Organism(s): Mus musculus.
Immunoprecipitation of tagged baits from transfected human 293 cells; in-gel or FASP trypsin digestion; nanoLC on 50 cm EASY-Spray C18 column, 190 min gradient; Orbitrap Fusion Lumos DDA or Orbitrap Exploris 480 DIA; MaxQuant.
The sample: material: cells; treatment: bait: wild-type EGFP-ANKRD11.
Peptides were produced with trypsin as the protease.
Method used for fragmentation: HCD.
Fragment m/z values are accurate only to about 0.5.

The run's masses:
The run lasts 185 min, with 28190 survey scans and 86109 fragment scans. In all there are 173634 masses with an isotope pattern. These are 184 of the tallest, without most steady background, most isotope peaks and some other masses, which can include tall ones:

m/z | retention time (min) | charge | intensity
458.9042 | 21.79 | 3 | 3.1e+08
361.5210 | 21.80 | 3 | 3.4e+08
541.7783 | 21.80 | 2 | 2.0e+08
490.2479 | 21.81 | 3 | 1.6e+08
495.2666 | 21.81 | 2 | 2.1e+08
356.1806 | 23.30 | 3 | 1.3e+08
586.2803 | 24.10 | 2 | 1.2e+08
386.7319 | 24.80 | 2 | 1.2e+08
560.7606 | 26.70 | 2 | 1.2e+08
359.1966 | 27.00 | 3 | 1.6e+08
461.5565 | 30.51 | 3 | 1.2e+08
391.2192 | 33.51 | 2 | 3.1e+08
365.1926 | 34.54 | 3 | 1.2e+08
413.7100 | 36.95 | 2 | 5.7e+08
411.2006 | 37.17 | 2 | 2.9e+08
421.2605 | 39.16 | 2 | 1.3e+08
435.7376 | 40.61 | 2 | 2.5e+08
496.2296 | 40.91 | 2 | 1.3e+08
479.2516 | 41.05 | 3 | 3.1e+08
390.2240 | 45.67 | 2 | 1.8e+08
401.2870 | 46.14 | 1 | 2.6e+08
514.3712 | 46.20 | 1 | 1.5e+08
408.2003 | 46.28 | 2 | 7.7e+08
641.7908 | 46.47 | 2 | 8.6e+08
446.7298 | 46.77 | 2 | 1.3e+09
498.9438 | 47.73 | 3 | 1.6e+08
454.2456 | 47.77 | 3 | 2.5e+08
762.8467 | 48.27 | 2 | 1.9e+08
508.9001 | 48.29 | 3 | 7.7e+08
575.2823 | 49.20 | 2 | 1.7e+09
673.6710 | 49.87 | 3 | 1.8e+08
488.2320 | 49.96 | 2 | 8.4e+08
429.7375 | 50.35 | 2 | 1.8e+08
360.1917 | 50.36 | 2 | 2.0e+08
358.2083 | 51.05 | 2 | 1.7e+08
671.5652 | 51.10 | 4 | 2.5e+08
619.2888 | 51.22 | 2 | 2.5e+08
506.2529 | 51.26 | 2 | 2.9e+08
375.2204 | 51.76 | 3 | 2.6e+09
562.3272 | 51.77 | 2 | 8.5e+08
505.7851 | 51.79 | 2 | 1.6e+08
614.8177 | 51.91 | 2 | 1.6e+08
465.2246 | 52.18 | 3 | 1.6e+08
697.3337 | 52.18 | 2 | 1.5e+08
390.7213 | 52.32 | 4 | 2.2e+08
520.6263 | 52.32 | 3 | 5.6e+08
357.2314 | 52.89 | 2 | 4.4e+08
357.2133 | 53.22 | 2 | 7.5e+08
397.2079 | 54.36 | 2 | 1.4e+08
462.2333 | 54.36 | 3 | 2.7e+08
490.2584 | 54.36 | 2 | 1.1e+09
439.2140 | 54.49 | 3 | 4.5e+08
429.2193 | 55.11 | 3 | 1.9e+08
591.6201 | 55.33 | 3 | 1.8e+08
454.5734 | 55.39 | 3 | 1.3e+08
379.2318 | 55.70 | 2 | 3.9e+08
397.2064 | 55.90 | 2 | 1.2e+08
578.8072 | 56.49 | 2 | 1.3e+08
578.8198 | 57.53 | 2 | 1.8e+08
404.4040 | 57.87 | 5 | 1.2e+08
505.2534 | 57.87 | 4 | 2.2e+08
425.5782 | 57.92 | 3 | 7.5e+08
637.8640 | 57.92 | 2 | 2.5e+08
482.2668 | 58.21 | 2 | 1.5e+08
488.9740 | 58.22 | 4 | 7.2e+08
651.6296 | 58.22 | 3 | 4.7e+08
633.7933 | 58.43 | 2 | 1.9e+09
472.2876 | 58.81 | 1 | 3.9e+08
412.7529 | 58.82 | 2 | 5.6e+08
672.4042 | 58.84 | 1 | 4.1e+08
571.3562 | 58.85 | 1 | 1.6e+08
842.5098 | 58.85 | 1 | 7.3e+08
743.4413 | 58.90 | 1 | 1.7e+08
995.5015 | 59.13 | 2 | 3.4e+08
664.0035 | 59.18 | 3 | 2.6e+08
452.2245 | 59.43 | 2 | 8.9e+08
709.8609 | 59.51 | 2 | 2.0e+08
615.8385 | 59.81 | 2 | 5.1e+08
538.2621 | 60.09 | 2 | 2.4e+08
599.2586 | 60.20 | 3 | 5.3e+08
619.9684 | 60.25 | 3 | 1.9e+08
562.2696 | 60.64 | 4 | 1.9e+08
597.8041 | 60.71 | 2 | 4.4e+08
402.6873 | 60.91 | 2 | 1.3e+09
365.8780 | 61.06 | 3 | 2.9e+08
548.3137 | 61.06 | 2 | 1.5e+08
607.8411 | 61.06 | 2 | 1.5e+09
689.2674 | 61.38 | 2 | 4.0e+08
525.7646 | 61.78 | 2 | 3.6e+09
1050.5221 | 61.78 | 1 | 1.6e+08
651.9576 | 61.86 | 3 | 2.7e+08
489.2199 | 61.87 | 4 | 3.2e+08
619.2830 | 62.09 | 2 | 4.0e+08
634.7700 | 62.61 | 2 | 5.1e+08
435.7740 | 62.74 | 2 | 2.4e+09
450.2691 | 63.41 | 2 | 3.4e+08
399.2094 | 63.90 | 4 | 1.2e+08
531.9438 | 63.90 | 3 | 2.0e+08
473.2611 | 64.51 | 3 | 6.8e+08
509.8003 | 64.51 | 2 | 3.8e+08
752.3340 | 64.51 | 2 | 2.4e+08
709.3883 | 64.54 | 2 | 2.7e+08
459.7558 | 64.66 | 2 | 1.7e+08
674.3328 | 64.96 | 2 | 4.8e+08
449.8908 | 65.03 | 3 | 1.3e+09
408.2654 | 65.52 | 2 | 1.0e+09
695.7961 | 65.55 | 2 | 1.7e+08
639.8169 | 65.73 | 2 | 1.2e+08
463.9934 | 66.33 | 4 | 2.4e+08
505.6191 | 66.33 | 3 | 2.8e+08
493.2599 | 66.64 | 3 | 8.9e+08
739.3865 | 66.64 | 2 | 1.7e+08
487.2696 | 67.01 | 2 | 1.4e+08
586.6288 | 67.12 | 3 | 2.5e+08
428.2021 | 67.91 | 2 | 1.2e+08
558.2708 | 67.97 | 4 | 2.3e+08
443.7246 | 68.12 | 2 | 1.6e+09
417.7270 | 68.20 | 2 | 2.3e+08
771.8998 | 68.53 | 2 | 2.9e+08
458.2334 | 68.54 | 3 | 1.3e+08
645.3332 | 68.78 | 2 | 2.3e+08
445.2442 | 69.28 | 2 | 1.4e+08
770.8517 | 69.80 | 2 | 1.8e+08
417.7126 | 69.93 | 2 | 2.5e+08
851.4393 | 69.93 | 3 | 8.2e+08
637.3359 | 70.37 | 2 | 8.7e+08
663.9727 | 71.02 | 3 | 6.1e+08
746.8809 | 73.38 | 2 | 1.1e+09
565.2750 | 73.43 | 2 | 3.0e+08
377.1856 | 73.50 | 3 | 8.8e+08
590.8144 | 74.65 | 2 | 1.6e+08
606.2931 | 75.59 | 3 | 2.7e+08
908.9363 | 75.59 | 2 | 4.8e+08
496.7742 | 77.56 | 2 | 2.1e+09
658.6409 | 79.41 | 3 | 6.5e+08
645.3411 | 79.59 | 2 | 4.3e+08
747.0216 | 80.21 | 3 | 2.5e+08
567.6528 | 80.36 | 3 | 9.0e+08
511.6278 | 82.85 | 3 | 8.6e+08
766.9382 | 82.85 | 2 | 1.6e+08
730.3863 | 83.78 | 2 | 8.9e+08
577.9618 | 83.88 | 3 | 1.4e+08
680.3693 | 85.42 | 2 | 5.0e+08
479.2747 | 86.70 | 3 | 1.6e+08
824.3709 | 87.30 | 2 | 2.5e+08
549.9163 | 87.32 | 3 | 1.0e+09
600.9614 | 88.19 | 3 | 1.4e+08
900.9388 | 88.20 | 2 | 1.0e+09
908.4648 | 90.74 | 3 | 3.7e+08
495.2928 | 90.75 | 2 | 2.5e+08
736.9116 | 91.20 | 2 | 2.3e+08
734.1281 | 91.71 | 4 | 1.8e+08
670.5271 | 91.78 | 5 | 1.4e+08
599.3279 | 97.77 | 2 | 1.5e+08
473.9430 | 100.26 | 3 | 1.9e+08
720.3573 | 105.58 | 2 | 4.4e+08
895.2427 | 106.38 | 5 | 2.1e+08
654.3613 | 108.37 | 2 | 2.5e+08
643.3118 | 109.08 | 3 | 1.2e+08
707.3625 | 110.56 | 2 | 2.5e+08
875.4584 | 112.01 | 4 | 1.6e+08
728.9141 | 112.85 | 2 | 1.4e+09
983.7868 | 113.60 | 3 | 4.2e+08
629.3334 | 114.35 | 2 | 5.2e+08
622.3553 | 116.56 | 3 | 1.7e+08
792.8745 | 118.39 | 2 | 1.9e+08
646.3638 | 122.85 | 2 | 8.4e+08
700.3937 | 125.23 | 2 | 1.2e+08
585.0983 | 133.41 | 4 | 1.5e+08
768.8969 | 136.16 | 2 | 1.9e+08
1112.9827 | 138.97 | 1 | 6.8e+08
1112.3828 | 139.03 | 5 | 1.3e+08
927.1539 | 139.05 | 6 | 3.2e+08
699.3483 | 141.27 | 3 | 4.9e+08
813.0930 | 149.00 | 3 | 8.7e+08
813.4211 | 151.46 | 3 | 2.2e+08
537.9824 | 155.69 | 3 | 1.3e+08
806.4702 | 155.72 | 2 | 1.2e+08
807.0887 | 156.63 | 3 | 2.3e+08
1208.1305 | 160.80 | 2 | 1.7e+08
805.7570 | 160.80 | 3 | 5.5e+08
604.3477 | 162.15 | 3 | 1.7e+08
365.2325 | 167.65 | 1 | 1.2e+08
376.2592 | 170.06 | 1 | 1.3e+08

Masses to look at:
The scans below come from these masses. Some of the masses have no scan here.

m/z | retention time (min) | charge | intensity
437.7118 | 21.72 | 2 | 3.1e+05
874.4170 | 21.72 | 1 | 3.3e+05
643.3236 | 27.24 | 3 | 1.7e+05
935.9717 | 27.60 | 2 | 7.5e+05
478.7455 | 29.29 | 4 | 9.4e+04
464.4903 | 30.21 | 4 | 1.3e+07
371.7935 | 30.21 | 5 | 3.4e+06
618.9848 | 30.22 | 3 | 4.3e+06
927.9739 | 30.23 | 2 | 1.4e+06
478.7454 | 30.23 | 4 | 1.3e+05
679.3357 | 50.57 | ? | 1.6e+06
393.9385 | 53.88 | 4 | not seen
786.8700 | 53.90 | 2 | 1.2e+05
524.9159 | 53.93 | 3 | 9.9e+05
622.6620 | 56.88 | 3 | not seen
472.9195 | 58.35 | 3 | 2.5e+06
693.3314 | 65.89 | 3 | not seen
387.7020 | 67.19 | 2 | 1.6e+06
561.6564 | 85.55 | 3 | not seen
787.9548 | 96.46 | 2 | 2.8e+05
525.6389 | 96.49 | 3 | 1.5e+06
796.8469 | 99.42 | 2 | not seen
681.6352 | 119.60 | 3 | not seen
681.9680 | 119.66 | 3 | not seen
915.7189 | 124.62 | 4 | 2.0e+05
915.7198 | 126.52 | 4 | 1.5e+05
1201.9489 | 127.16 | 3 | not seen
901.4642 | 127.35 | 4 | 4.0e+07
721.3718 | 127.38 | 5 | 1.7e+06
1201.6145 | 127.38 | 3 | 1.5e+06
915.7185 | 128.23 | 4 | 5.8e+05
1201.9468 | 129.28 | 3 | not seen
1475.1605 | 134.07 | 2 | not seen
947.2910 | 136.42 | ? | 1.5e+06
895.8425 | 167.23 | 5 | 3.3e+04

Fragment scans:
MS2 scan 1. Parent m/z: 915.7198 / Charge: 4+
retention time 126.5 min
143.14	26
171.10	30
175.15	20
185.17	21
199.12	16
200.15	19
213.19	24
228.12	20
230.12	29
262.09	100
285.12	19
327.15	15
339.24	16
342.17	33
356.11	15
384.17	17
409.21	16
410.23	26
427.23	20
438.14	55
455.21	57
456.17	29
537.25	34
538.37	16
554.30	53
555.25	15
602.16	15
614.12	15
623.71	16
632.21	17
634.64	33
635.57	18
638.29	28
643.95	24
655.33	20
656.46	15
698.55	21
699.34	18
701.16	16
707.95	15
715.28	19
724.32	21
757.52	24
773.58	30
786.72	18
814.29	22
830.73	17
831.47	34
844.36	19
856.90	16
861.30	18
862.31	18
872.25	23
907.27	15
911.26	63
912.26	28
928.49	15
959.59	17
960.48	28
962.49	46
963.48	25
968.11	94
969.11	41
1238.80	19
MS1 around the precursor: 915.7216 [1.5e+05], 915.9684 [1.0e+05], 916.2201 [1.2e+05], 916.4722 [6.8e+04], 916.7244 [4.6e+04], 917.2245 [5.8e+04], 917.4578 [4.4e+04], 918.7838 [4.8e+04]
Peak labels: 438.14 is y3 | 638.29 is y5 | 962.49 is y8 | 773.58 is y13++ | 968.11 is y16++ | 171.10 is b2 | 228.12 is b3 | 342.17 is b4 | 455.21 is b5 | 554.30 is b6 | 655.33 is b7 | 928.49 is b10 | 537.25 is b6-NH3 | 143.14 is a2 | 200.15 is a3 | 427.23 is a5 | 538.37 is b6-NH3 isotope | 555.25 is b6 isotope | 963.48 is y8 isotope
Peptide call: AVGNIVTGTDEQTQVVLNC(+57.02)DVLSHFPNLLSH(+57.02)PK, 60% or AVGNIVTGTDEQTQVVLNC(+57.02)DVLSHFPNLLSHPK(+57.02), 10%
The doubt is over which residue is modified.

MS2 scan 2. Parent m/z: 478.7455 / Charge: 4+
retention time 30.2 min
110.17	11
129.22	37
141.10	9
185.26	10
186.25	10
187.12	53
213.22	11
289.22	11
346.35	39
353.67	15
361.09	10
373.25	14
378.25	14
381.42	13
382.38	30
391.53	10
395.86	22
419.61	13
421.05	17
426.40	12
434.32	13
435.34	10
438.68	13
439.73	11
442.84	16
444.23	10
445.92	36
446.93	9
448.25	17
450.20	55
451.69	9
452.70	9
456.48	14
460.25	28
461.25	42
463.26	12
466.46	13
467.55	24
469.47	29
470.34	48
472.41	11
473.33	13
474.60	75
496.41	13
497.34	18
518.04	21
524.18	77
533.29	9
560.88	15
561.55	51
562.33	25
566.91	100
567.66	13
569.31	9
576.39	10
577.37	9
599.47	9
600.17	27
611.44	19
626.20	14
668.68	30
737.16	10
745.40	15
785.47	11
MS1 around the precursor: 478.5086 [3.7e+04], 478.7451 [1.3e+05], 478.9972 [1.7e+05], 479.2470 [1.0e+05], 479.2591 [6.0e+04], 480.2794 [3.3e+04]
Peak labels: 497.34 is y3 | 626.20 is y4 | 382.38 is y5++ | 496.41 is y7++ | 561.55 is y8++ | 611.44 is y9++ | 668.68 is y10++ | 445.92 is y10+++ | 737.16 is y11++ | 785.47 is y12++ | 524.18 is y12+++ | 289.22 is b5++ | 346.35 is b6++ | 395.86 is b7++ | 461.25 is b8++ | 129.22 is y1-H2O | 745.40 is y5-H2O | 187.12 is a2 | 474.60 is prec-H2O++++ | 110.17 is H immonium
Peptide call: DVKPHNVMIDHEH(+57.02)RK, 55% or DVKPHNVMIDH(+57.02)EHRK, 10% or DVKPHNVMIDHEHRK(+57.02), 5%
The doubt is over which residue is modified.

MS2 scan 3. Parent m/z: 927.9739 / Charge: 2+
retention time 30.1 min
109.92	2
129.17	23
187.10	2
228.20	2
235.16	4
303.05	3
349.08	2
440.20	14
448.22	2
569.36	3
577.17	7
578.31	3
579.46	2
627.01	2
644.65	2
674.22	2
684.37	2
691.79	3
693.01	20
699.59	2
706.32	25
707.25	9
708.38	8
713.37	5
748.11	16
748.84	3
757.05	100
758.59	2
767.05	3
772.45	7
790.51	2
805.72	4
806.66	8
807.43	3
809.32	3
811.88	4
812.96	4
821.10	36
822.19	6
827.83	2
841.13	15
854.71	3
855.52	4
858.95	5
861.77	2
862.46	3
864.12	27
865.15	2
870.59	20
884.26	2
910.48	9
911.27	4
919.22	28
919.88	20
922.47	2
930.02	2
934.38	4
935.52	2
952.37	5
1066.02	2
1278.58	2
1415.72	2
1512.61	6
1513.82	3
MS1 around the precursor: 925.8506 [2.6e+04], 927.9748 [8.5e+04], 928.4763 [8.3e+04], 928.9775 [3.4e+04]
Peak labels: 303.05 is y2 | 569.36 is y4 | 706.32 is y5 | 934.38 is y7 | 1278.58 is y10 | 1512.61 is y12 | 757.05 is y12++ | 821.10 is y13++ | 870.59 is y14++ | 577.17 is b5 | 811.88 is y13-H2O++ | 674.22 is b6-NH3 | 772.45 is b7-H2O | 187.10 is a2 | 440.20 is y3 or b4 | 919.22 is prec-H2O++ | 919.88 is prec-NH3++ | 109.92 is H immonium | 578.31 is b5 isotope | 707.25 is y5 isotope | 935.52 is y7 isotope
Peptide call: DVKPHNVMIDHEHRK, 99%

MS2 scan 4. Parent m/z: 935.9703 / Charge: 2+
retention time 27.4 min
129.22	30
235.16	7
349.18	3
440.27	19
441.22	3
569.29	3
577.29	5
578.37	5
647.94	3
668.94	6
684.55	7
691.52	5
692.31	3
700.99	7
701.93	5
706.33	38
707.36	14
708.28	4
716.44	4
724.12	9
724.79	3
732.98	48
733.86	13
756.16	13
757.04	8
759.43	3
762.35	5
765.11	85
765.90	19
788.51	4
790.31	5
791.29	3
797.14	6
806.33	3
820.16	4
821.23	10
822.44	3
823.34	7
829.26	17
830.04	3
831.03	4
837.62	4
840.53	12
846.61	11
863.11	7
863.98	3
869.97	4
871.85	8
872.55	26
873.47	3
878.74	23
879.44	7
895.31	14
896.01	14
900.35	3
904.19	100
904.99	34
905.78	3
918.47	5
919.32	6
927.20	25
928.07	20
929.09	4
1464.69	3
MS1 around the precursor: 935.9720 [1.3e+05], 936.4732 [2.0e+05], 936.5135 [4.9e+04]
Compared with scan 3, the neutral mass is about 15.99 Da heavier. The peaks in common include that scan's b5, y4 and y5. Moved by the same mass, divided by the ion's charge: that scan's y12++ to 765.11, y13++ to 829.26, y14++ to 878.74.
Peak labels: 569.29 is y4 | 706.33 is y5 | 821.23 is y6 | 647.94 is y10++ | 765.11 is y12++ | 829.26 is y13++ | 878.74 is y14++ | 577.29 is b5 | 691.52 is b6 | 790.31 is b7 | 129.22 is y1-H2O | 919.32 is b8-H2O | 762.35 is a7 | 440.27 is y3 or b4 | 927.20 is prec-H2O++ | 707.36 is y5 isotope | 791.29 is b7 isotope
Peptide call: DVKPHNVM(+15.99)IDHEHRK, 99%

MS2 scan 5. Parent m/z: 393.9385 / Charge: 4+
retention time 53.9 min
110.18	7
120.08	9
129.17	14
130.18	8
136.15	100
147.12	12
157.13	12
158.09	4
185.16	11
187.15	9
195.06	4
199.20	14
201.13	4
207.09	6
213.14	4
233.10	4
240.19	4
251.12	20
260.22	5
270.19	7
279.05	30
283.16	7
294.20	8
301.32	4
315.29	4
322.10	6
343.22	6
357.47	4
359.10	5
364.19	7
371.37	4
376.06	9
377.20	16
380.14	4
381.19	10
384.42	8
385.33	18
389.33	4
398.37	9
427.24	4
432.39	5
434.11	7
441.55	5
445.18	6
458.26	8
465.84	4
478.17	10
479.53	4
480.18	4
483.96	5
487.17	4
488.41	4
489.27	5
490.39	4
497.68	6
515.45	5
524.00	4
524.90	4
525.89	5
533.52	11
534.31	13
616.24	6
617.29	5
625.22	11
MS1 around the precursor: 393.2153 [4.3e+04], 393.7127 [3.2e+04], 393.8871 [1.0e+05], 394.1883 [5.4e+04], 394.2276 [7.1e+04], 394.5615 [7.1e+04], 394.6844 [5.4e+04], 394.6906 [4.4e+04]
Peak labels: 147.12 is y1 | 381.19 is y3 | 343.22 is b3 | 129.17 is y1-H2O | 398.37 is b7++ or b10+++ | 110.18 is H immonium | 120.08 is F immonium | 136.15 is Y immonium
Peptide call: KDVDEAHYAYSFK, 99%

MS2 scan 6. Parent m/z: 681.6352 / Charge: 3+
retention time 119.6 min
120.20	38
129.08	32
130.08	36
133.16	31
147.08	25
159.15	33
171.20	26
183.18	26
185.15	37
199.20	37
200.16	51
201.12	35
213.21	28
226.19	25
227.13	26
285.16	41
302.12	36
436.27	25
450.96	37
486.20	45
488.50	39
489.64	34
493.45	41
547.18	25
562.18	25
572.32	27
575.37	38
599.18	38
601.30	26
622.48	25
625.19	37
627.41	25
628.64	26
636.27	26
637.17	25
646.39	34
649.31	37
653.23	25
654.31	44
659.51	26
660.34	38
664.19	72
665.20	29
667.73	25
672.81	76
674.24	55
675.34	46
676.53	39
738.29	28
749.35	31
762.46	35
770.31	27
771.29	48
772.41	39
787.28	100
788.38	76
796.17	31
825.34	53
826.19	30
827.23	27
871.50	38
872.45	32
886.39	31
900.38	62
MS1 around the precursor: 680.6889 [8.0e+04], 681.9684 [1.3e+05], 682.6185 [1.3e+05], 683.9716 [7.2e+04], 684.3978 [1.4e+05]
Peak labels: 147.08 is y1 | 738.29 is y6 | 825.34 is y7 | 572.32 is y10++ | 628.64 is y11++ | 871.50 is y16++ | 302.12 is b2 | 674.24 is b6 | 787.28 is b7 | 900.38 is b8 | 653.23 is b12++ | 129.08 is y1-H2O | 486.20 is b4 or b9++ | 770.31 is y14-H2O++ or b7-NH3 | 159.15 is W immonium | 826.19 is y7 isotope
Peptide call: WDPSGMLLASC(+57.02)SDDM(+15.99)TLK, 99%

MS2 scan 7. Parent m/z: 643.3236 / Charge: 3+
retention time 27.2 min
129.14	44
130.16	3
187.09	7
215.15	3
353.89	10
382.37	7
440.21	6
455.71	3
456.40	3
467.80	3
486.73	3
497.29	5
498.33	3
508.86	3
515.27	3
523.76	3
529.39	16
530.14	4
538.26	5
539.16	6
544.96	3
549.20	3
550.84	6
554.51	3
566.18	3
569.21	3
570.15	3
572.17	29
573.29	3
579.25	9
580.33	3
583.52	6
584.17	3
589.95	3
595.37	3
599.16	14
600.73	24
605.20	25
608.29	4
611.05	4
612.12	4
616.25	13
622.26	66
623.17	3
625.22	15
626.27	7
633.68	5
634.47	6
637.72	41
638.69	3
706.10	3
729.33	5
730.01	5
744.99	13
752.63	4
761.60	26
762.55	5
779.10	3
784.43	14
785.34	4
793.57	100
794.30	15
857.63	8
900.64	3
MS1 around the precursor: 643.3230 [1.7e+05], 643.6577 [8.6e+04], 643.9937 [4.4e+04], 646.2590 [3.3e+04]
Against scan 4, this peptide measures about 57.02 Da heavier. Shared peaks include that scan's y4. Shifted by that mass, divided by the ion's charge: scan 4's y12++ to 793.57, y13++ to 857.63.
Peak labels: 569.21 is y4 | 353.89 is y5++ | 467.80 is y7++ | 793.57 is y12++ | 529.39 is y12+++ | 857.63 is y13++ | 572.17 is y13+++ | 605.20 is y14+++ | 215.15 is b2 | 129.14 is y1-H2O | 784.43 is y12-H2O++ | 599.16 is y14-H2O+++ | 616.25 is b5-H2O | 187.09 is a2 | 744.99 is y11++ or b12++ | 637.72 is prec-H2O+++
Peptide call: DVKPH(+57.02)NVM(+15.99)IDHEHRK, 55% or DVKPHNVM(+15.99)IDHEH(+57.02)RK, 10%
The doubt is over which residue is modified.

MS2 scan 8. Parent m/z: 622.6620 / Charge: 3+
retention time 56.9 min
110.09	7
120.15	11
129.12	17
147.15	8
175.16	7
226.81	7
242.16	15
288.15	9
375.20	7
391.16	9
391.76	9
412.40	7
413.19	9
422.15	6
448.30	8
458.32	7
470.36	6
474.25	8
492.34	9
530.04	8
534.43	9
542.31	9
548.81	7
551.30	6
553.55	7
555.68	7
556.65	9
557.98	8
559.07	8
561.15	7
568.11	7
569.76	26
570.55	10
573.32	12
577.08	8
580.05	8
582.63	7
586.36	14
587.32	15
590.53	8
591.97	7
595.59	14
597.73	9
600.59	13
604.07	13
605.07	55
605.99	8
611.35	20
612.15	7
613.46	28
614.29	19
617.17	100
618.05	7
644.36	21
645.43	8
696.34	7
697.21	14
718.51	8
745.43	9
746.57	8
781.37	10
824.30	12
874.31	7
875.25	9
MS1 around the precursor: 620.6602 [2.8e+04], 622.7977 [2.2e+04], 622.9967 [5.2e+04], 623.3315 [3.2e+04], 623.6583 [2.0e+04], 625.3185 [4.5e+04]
Peak labels: 175.16 is y1 | 375.20 is y3 | 474.25 is y4 | 587.32 is y5 | 644.36 is y6 | 781.37 is y7 | 448.30 is y8++ | 586.36 is y10++ | 413.19 is b3 | 824.30 is b7 | 534.43 is b9-H2O++ | 129.12 is a1 | 391.16 is y7++ or y10+++ | 110.09 is H immonium | 120.15 is F immonium | 645.43 is y6 isotope
Peptide call: RQQPGQEFNHGLVLSR, 99%

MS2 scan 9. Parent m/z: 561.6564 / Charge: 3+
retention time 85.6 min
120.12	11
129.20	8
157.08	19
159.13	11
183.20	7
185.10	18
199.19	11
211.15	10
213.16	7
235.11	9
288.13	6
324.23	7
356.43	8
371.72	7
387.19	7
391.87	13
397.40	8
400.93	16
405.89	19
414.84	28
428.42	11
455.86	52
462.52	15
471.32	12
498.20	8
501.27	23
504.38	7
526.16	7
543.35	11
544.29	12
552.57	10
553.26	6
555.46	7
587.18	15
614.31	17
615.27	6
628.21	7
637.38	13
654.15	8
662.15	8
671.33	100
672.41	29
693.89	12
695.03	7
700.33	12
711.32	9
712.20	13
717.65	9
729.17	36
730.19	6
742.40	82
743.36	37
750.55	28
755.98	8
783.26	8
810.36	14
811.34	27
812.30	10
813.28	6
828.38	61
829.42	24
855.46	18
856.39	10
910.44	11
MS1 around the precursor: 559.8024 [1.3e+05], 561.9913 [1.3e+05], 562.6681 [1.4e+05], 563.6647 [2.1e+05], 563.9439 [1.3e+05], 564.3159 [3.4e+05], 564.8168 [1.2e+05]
Peak labels: none
Peptide call: no reliable match

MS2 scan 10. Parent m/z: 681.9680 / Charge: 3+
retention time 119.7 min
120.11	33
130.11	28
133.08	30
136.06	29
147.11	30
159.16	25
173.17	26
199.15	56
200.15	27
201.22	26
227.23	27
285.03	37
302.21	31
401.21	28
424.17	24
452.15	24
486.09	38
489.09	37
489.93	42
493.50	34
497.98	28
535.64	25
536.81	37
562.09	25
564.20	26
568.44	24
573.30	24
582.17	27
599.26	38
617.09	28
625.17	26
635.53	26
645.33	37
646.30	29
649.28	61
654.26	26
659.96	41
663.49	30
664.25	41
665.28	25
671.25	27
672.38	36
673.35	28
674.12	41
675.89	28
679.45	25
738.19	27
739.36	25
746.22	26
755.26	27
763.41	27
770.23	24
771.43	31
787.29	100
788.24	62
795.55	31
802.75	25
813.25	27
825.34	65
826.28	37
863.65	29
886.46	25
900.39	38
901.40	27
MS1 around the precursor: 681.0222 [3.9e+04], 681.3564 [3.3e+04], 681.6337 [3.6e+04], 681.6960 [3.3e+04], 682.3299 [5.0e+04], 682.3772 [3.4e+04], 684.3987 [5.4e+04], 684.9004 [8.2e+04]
Peak labels: 147.11 is y1 | 738.19 is y6 | 825.34 is y7 | 536.81 is y9++ | 302.21 is b2 | 674.12 is b6 | 787.29 is b7 | 900.39 is b8 | 486.09 is b4 or b9++ | 675.89 is prec-H2O+++ | 788.24 is b7 isotope | 826.28 is y7 isotope | 901.40 is b8 isotope
Peptide call: WDPSGMLLASC(+57.02)SDDM(+15.99)TLK isolated at M+1, 99%

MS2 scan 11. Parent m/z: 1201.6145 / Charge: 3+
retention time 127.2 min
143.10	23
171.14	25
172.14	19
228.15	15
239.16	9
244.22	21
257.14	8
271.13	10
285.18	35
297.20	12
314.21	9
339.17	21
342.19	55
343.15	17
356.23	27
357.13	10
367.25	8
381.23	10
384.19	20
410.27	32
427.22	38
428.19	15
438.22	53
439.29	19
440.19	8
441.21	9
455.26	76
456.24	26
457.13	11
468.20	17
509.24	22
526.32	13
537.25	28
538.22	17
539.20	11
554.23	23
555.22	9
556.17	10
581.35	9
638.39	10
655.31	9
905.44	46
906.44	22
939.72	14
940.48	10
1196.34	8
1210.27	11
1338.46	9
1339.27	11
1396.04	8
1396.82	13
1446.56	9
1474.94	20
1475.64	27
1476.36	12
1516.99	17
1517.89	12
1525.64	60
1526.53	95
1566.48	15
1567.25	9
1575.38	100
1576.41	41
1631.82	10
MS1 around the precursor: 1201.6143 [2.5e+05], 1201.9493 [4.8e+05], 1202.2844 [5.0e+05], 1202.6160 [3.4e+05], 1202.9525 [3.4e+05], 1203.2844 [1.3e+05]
Peak labels: 244.22 is y2 | 381.23 is y3 | 468.20 is y4 | 581.35 is y5 | 905.44 is y8 | 939.72 is y16++ | 1338.46 is y23++ | 1396.04 is y24++ | 1474.94 is y26++ | 1525.64 is y27++ | 1631.82 is y29++ | 171.14 is b2 | 228.15 is b3 | 342.19 is b4 | 455.26 is b5 | 554.23 is b6 | 655.31 is b7 | 438.22 is b5-NH3 | 537.25 is b6-NH3 | 638.39 is b7-NH3 | 143.10 is a2 | 314.21 is a4 | 526.32 is a6 | 439.29 is b5-NH3 isotope | 456.24 is b5 isotope | 555.22 is b6 isotope | 906.44 is y8 isotope
Peptide call: AVGNIVTGTDEQTQVVLNC(+57.02)DVLSHFPNLLSHPK, 99%

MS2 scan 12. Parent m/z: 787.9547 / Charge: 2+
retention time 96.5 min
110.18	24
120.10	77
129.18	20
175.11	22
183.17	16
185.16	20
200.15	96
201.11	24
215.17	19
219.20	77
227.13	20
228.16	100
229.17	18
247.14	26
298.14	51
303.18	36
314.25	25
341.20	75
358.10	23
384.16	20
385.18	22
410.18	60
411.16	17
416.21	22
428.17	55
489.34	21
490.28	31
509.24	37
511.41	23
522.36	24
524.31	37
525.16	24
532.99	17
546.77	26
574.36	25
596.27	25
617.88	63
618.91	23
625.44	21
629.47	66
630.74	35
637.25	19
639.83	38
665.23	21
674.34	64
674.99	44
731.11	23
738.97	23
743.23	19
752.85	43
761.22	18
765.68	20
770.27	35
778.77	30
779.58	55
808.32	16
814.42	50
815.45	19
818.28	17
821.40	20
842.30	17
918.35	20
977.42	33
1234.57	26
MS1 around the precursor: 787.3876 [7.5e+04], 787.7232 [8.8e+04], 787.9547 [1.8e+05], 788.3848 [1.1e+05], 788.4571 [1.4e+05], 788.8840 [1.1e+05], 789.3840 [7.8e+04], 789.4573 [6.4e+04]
Peak labels: 175.11 is y1 | 303.18 is y3 | 416.21 is y4 | 629.47 is y6 | 814.42 is y7 | 977.42 is y8 | 489.34 is y8++ | 574.36 is y10++ | 1234.57 is y11 | 617.88 is y11++ | 674.34 is y12++ | 731.11 is y13++ | 228.16 is b2 | 341.20 is b3 | 428.17 is b4 | 761.22 is b7 | 410.18 is b4-H2O | 509.24 is b5-H2O | 200.15 is a2 | 778.77 is prec-H2O++ | 815.45 is y7 isotope
Peptide call: NLLSVAYK(+57.02)NVIGAR, 90%

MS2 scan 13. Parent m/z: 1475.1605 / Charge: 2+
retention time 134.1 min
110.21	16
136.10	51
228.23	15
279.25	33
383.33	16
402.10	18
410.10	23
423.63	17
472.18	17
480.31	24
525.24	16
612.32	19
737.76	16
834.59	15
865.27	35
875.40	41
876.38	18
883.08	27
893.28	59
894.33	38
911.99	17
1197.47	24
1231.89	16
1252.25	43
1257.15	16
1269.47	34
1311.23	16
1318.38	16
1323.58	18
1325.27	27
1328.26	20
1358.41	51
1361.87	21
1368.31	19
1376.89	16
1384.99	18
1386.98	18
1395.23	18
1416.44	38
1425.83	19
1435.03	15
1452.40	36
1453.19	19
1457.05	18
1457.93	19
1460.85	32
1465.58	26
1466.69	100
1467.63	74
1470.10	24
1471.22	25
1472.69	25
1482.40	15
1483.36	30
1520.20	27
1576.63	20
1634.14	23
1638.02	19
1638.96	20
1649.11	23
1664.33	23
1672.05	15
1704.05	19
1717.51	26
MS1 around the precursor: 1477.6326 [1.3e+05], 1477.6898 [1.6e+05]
Peak labels: none
Peptide call: no confident match

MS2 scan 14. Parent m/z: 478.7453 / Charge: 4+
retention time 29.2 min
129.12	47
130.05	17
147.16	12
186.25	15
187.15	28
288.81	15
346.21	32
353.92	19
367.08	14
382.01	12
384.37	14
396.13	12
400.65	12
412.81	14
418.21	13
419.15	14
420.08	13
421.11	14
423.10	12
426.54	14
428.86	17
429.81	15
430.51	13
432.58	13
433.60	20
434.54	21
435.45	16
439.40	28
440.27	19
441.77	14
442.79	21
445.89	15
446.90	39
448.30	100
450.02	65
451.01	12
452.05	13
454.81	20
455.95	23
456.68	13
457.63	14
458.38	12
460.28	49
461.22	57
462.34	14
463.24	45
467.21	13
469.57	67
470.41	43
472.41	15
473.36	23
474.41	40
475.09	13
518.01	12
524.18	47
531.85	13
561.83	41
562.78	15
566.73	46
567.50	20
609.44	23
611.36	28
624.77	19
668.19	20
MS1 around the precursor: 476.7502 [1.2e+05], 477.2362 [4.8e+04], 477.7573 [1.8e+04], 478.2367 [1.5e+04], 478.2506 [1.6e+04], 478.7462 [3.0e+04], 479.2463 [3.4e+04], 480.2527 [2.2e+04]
Peak labels: 147.16 is y1 | 561.83 is y8++ | 611.36 is y9++ | 524.18 is y12+++ | 346.21 is b6++ | 461.22 is b8++ | 518.01 is b9++ | 129.12 is y1-H2O | 187.15 is a2 | 474.41 is prec-H2O++++
Peptide call: DVKPHNVMIDH(+57.02)EHRK, 45% or DVKPHNVMIDHE(+57.02)HRK, 10% or DVKPHNVMIDHEH(+57.02)RK, 10% or DVKPHNVMID(+57.02)HEHRK, 5%
The doubt is over which residue is modified.

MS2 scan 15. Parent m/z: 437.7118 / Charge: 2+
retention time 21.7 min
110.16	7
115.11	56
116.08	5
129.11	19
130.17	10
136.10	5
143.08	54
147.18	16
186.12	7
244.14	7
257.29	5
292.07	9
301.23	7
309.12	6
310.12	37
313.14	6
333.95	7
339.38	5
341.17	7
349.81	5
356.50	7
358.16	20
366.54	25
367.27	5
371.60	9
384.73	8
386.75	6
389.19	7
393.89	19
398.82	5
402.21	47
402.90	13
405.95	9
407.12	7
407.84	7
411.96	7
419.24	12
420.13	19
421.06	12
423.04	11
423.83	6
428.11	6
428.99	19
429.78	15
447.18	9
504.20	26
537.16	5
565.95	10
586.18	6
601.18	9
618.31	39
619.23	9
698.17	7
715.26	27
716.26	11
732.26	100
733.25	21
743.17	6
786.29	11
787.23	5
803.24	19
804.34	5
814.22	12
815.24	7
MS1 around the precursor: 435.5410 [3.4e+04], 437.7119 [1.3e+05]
Peak labels: 147.18 is y1 | 310.12 is y2 | 447.18 is y3 | 504.20 is y4 | 618.31 is y5 | 732.26 is y6 | 366.54 is y6++ | 803.24 is y7 | 402.21 is y7++ | 143.08 is b2 | 428.11 is b5 | 129.11 is y1-H2O | 292.07 is y2-H2O | 601.18 is y5-NH3 | 715.26 is y6-NH3 | 786.29 is y7-NH3 | 115.11 is a2 | 537.16 is a6 | 110.16 is H immonium | 136.10 is Y immonium | 619.23 is y5 isotope | 716.26 is y6-NH3 isotope | 733.25 is y6 isotope | 787.23 is y7-NH3 isotope | 804.34 is y7 isotope
Peptide call: AANNGHYK, 99%

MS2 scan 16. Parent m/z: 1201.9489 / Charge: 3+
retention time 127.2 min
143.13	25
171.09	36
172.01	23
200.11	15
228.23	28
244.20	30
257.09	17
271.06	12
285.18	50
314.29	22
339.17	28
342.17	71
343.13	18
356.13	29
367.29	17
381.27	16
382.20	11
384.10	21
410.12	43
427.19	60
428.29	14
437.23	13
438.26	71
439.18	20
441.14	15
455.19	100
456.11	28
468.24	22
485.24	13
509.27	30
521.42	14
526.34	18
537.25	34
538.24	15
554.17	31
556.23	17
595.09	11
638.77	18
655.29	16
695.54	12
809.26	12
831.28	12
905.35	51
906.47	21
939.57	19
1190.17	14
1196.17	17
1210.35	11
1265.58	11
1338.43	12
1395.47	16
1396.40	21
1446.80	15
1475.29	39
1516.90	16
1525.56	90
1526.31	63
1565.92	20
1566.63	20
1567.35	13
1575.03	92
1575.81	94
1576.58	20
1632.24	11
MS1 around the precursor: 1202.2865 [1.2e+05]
Peak labels: 244.20 is y2 | 381.27 is y3 | 468.24 is y4 | 905.35 is y8 | 638.77 is y11++ | 939.57 is y16++ | 1338.43 is y23++ | 1525.56 is y27++ | 1575.03 is y28++ | 171.09 is b2 | 342.17 is b4 | 455.19 is b5 | 554.17 is b6 | 655.29 is b7 | 1565.92 is y28-H2O++ | 437.23 is b5-H2O | 438.26 is b5-NH3 | 537.25 is b6-NH3 | 143.13 is a2 | 200.11 is a3 | 526.34 is a6 | 228.23 is b3 or b5++ | 695.54 is y12++ or b8-NH3 | 439.18 is b5-NH3 isotope | 456.11 is b5 isotope | 538.24 is b6-NH3 isotope | 906.47 is y8 isotope
Peptide call: AVGNIVTGTDEQTQVVLNC(+57.02)DVLSHFPNLLSHPK isolated at M+1, 80%

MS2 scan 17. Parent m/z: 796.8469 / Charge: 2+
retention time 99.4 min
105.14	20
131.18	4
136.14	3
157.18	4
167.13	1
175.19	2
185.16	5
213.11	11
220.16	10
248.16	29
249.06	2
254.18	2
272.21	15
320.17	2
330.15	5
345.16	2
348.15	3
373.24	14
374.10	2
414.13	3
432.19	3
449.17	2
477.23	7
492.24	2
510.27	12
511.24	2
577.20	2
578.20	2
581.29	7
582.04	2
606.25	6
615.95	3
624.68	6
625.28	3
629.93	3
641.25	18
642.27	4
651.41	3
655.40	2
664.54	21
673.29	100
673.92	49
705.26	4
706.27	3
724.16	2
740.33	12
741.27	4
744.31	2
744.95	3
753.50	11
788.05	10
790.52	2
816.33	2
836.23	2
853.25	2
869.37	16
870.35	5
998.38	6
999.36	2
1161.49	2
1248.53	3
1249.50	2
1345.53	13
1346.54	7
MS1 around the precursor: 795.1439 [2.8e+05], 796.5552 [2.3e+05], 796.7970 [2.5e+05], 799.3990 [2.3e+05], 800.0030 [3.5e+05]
Peak labels: 175.19 is y1 | 272.21 is y2 | 373.24 is y3 | 510.27 is y4 | 641.25 is y5 | 740.33 is y6 | 869.37 is y7 | 998.38 is y8 | 1161.49 is y9 | 581.29 is y9++ | 1248.53 is y10 | 624.68 is y10++ | 1345.53 is y11 | 673.29 is y11++ | 753.50 is y12++ | 248.16 is b2 | 345.16 is b3 | 432.19 is b4 | 724.16 is b6 | 853.25 is b7 | 157.18 is y1-H2O | 254.18 is y2-H2O | 492.24 is y4-H2O | 664.54 is y11-H2O++ | 414.13 is b4-H2O | 577.20 is b5-H2O | 836.23 is b7-NH3 | 220.16 is a2 | 788.05 is prec-H2O++ | 136.14 is Y immonium | 374.10 is y3 isotope | 511.24 is y4 isotope | 642.27 is y5 isotope | 741.27 is y6 isotope | 870.35 is y7 isotope | 999.36 is y8 isotope | 1249.50 is y10 isotope | 1346.54 is y11 isotope
Peptide call: SC(+57.02)PSYEEVMHTPR, 99%

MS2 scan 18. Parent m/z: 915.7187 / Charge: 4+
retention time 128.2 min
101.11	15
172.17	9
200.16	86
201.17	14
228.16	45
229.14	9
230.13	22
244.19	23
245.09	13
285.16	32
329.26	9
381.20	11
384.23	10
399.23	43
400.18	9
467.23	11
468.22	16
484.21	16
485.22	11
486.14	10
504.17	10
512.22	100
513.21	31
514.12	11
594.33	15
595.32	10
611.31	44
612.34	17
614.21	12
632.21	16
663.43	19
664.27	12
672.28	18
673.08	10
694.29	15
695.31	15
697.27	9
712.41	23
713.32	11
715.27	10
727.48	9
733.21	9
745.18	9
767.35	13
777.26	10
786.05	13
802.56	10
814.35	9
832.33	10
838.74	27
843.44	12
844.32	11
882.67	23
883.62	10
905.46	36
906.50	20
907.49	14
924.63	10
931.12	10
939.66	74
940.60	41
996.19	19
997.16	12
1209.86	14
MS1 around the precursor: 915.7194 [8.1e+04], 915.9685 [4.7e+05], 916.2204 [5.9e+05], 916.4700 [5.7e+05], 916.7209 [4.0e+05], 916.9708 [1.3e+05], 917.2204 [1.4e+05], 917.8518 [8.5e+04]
Relative to scan 11, this peptide measures about 57.02 Da heavier. Shared peaks include that scan's y2, y3, y4, y8 and y16++. Moved by the same mass: that scan's b2 to 228.16, b3 to 285.16, b4 to 399.23, b5 to 512.22, b6 to 611.31.
Peak labels: 244.19 is y2 | 381.20 is y3 | 468.22 is y4 | 905.46 is y8 | 802.56 is y14++ | 939.66 is y16++ | 996.19 is y17++ | 1209.86 is y21++ | 228.16 is b2 | 285.16 is b3 | 399.23 is b4 | 512.22 is b5 | 611.31 is b6 | 712.41 is b7 | 594.33 is b6-NH3 | 101.11 is a1 | 200.16 is a2 | 695.31 is b7-NH3 or y12++ | 400.18 is b4 isotope | 513.21 is b5 isotope | 612.34 is b6 isotope | 713.32 is b7 isotope | 906.50 is y8 isotope
Peptide call: (+57.02)-AVGNIVTGTDEQTQVVLNC(+57.02)DVLSHFPNLLSHPK, 75%

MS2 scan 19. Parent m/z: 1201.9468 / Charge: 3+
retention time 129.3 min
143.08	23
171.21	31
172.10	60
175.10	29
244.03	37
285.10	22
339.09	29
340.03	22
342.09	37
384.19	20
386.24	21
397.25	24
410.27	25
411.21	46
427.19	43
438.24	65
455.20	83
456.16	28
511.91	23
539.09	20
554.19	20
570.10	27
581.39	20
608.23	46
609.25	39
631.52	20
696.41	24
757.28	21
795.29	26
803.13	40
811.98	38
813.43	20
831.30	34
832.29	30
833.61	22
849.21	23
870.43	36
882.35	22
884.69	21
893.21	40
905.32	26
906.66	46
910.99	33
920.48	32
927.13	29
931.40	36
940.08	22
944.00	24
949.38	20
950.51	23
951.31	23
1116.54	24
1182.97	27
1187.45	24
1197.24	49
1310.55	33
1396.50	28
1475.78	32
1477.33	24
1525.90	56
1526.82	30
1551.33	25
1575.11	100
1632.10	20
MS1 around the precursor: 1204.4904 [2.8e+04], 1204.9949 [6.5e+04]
Peak labels: 244.03 is y2 | 581.39 is y5 | 905.32 is y8 | 882.35 is y15++ | 940.08 is y16++ | 931.40 is y24+++ | 1525.90 is y27++ | 1575.11 is y28++ | 1632.10 is y29++ | 171.21 is b2 | 342.09 is b4 | 455.20 is b5 | 554.19 is b6 | 813.43 is b9 | 757.28 is b15++ | 795.29 is b9-H2O | 143.08 is a2 | 1396.50 is y24++ or b14-H2O | 456.16 is b5 isotope
Peptide call: AVGNIVTGTDEQTQVVLN(+0.98)C(+57.02)DVLSHFPNLLSHPK, 40% or AVGNIVTGTDEQTQVVLNC(+57.02)DVLSHFPN(+0.98)LLSHPK, 25% or AVGNIVTGTDEQTQVVLNC(+57.02)DVLSHFPNLLSHPK isolated at M+1, 15%

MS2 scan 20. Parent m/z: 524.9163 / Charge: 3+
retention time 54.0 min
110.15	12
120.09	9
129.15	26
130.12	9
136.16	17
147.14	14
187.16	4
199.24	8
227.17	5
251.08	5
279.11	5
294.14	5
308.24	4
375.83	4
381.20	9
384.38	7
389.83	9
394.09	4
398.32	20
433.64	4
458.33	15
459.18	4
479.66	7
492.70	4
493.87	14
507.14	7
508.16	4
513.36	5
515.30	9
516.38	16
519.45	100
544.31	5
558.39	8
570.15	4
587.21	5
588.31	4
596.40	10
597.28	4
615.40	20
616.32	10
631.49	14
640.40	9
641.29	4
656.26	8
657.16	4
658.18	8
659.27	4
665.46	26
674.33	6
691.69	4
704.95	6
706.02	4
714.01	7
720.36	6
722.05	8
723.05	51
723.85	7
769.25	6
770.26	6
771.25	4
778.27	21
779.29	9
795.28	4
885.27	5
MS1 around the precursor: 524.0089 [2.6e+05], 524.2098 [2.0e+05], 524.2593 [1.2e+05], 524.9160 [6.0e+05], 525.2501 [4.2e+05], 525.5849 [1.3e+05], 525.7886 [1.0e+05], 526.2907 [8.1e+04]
Peak labels: 147.14 is y1 | 381.20 is y3 | 544.31 is y4 | 615.40 is y5 | 778.27 is y6 | 493.87 is y8++ | 558.39 is y9++ | 665.46 is y11++ | 723.05 is y12++ | 587.21 is b5 | 658.18 is b6 | 795.28 is b7 | 515.30 is b9++ | 129.15 is y1-H2O | 227.17 is b2-NH3 | 631.49 is b11-H2O++ | 398.32 is b7++ or b10+++ | 458.33 is b4 or y7++ | 640.40 is b11++ or b6-H2O | 110.15 is H immonium | 120.09 is F immonium | 136.16 is Y immonium | 616.32 is y5 isotope | 659.27 is b6 isotope | 779.29 is y6 isotope
Peptide call: KDVDEAHYAYSFK, 99%

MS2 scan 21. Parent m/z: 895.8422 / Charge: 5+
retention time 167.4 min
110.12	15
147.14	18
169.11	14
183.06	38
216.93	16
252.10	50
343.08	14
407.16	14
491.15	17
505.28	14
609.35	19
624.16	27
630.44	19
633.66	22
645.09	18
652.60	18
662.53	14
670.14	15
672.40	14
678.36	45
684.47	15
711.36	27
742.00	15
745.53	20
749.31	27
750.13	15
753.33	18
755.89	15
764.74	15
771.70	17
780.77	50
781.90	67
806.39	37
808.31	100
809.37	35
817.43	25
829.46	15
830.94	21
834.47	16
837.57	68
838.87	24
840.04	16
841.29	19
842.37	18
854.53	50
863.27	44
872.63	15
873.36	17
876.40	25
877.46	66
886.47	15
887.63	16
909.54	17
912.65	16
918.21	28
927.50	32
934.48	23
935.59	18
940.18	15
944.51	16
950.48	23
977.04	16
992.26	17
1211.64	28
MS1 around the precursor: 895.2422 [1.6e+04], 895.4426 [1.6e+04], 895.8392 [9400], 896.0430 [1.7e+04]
Peak labels: none
Peptide call: no confident match

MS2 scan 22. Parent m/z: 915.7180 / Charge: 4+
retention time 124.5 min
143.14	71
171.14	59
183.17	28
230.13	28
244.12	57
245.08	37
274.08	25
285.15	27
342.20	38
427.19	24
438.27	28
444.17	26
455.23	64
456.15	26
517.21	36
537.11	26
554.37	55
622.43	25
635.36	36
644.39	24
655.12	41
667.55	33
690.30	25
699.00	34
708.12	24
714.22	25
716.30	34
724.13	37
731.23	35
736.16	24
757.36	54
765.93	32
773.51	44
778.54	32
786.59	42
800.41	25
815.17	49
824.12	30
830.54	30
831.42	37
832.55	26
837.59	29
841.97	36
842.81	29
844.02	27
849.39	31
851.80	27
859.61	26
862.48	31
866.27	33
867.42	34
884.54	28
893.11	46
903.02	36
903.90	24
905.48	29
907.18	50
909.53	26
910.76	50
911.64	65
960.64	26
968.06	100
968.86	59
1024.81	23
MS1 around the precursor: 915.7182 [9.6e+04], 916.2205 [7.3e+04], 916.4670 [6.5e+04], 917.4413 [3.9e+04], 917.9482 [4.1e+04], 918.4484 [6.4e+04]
Compared with scan 11, this peptide measures about 57.02 Da heavier. The peaks in common include scan 11's b2, b4, b5, b6, y2 and y8. Moved by the same mass, divided by the ion's charge: scan 11's y16++ to 968.06.
Peak labels: 244.12 is y2 | 905.48 is y8 | 968.06 is y16++ | 1024.81 is y17++ | 171.14 is b2 | 342.20 is b4 | 455.23 is b5 | 554.37 is b6 | 438.27 is b5-NH3 | 143.14 is a2 | 456.15 is b5 isotope
Peptide call: AVGNIVTGTDEQTQVVLNC(+57.02)DVLSH(+57.02)FPNLLSHPK, 60% or AVGNIVTGTDEQTQVVLNC(+57.02)DVLSHFPNLLSH(+57.02)PK, 10%
The doubt is over which residue is modified.

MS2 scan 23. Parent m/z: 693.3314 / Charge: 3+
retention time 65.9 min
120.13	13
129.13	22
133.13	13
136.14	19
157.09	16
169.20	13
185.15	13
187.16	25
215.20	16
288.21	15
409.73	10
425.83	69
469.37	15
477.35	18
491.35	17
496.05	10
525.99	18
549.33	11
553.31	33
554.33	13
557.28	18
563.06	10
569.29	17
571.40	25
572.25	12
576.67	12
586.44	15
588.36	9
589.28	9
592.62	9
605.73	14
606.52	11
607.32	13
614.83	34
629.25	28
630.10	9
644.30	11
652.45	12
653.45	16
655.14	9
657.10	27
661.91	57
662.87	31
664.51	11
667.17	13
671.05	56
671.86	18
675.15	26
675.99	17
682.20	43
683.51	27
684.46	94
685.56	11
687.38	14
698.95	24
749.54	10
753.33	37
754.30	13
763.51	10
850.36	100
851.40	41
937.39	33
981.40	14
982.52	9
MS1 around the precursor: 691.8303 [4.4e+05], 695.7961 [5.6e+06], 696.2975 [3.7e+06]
Peak labels: 553.31 is y5 | 682.20 is y6 | 753.33 is y7 | 850.36 is y8 | 425.83 is y8++ | 937.39 is y9 | 469.37 is y9++ | 549.33 is y10++ | 589.28 is b5 | 409.73 is b8++ | 981.40 is b9 | 491.35 is b9++ | 614.83 is b11++ | 698.95 is b13++ | 763.51 is b14++ | 157.09 is y1-H2O | 571.40 is b10++ or b5-H2O | 120.13 is F immonium | 136.14 is Y immonium | 554.33 is y5 isotope | 754.30 is y7 isotope | 851.40 is y8 isotope | 982.52 is b9 isotope
Peptide call: KPLHLDGGYC(+57.02)SPAEGFSSR, 99%

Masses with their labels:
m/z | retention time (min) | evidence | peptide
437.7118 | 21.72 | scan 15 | AANNGHYK
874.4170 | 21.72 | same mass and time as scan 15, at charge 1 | AANNGHYK
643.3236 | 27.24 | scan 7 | DVKPH(+57.02)NVM(+15.99)IDHEHRK (uncertain)
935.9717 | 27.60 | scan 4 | DVKPHNVM(+15.99)IDHEHRK
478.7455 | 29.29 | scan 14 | DVKPHNVMIDH(+57.02)EHRK (only a guess)
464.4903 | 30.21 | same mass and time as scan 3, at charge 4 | DVKPHNVMIDHEHRK
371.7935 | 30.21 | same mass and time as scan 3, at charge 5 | DVKPHNVMIDHEHRK
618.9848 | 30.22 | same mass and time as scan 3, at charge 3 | DVKPHNVMIDHEHRK
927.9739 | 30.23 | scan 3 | DVKPHNVMIDHEHRK
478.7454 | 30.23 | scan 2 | DVKPHNVMIDHEH(+57.02)RK (uncertain)
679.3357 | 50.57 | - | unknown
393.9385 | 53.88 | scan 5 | KDVDEAHYAYSFK
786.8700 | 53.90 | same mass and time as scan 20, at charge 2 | KDVDEAHYAYSFK
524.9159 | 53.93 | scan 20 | KDVDEAHYAYSFK
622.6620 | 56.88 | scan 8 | RQQPGQEFNHGLVLSR
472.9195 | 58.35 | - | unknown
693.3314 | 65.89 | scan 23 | KPLHLDGGYC(+57.02)SPAEGFSSR
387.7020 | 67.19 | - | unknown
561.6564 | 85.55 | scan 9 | unknown
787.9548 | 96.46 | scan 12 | NLLSVAYK(+57.02)NVIGAR
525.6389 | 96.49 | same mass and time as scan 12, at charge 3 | NLLSVAYK(+57.02)NVIGAR
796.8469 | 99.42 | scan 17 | SC(+57.02)PSYEEVMHTPR
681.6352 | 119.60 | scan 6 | WDPSGMLLASC(+57.02)SDDM(+15.99)TLK
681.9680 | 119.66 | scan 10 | WDPSGMLLASC(+57.02)SDDM(+15.99)TLK isolated at M+1
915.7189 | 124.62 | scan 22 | AVGNIVTGTDEQTQVVLNC(+57.02)DVLSH(+57.02)FPNLLSHPK (uncertain)
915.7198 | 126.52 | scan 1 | AVGNIVTGTDEQTQVVLNC(+57.02)DVLSHFPNLLSH(+57.02)PK (uncertain)
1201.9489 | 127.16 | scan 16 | AVGNIVTGTDEQTQVVLNC(+57.02)DVLSHFPNLLSHPK isolated at M+1 (uncertain)
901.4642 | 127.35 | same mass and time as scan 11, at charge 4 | AVGNIVTGTDEQTQVVLNC(+57.02)DVLSHFPNLLSHPK
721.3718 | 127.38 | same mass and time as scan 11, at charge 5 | AVGNIVTGTDEQTQVVLNC(+57.02)DVLSHFPNLLSHPK
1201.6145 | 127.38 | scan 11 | AVGNIVTGTDEQTQVVLNC(+57.02)DVLSHFPNLLSHPK
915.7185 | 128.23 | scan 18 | (+57.02)-AVGNIVTGTDEQTQVVLNC(+57.02)DVLSHFPNLLSHPK (uncertain)
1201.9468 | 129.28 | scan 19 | AVGNIVTGTDEQTQVVLN(+0.98)C(+57.02)DVLSHFPNLLSHPK (only a guess)
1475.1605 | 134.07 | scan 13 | unknown
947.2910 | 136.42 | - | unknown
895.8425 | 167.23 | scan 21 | unknown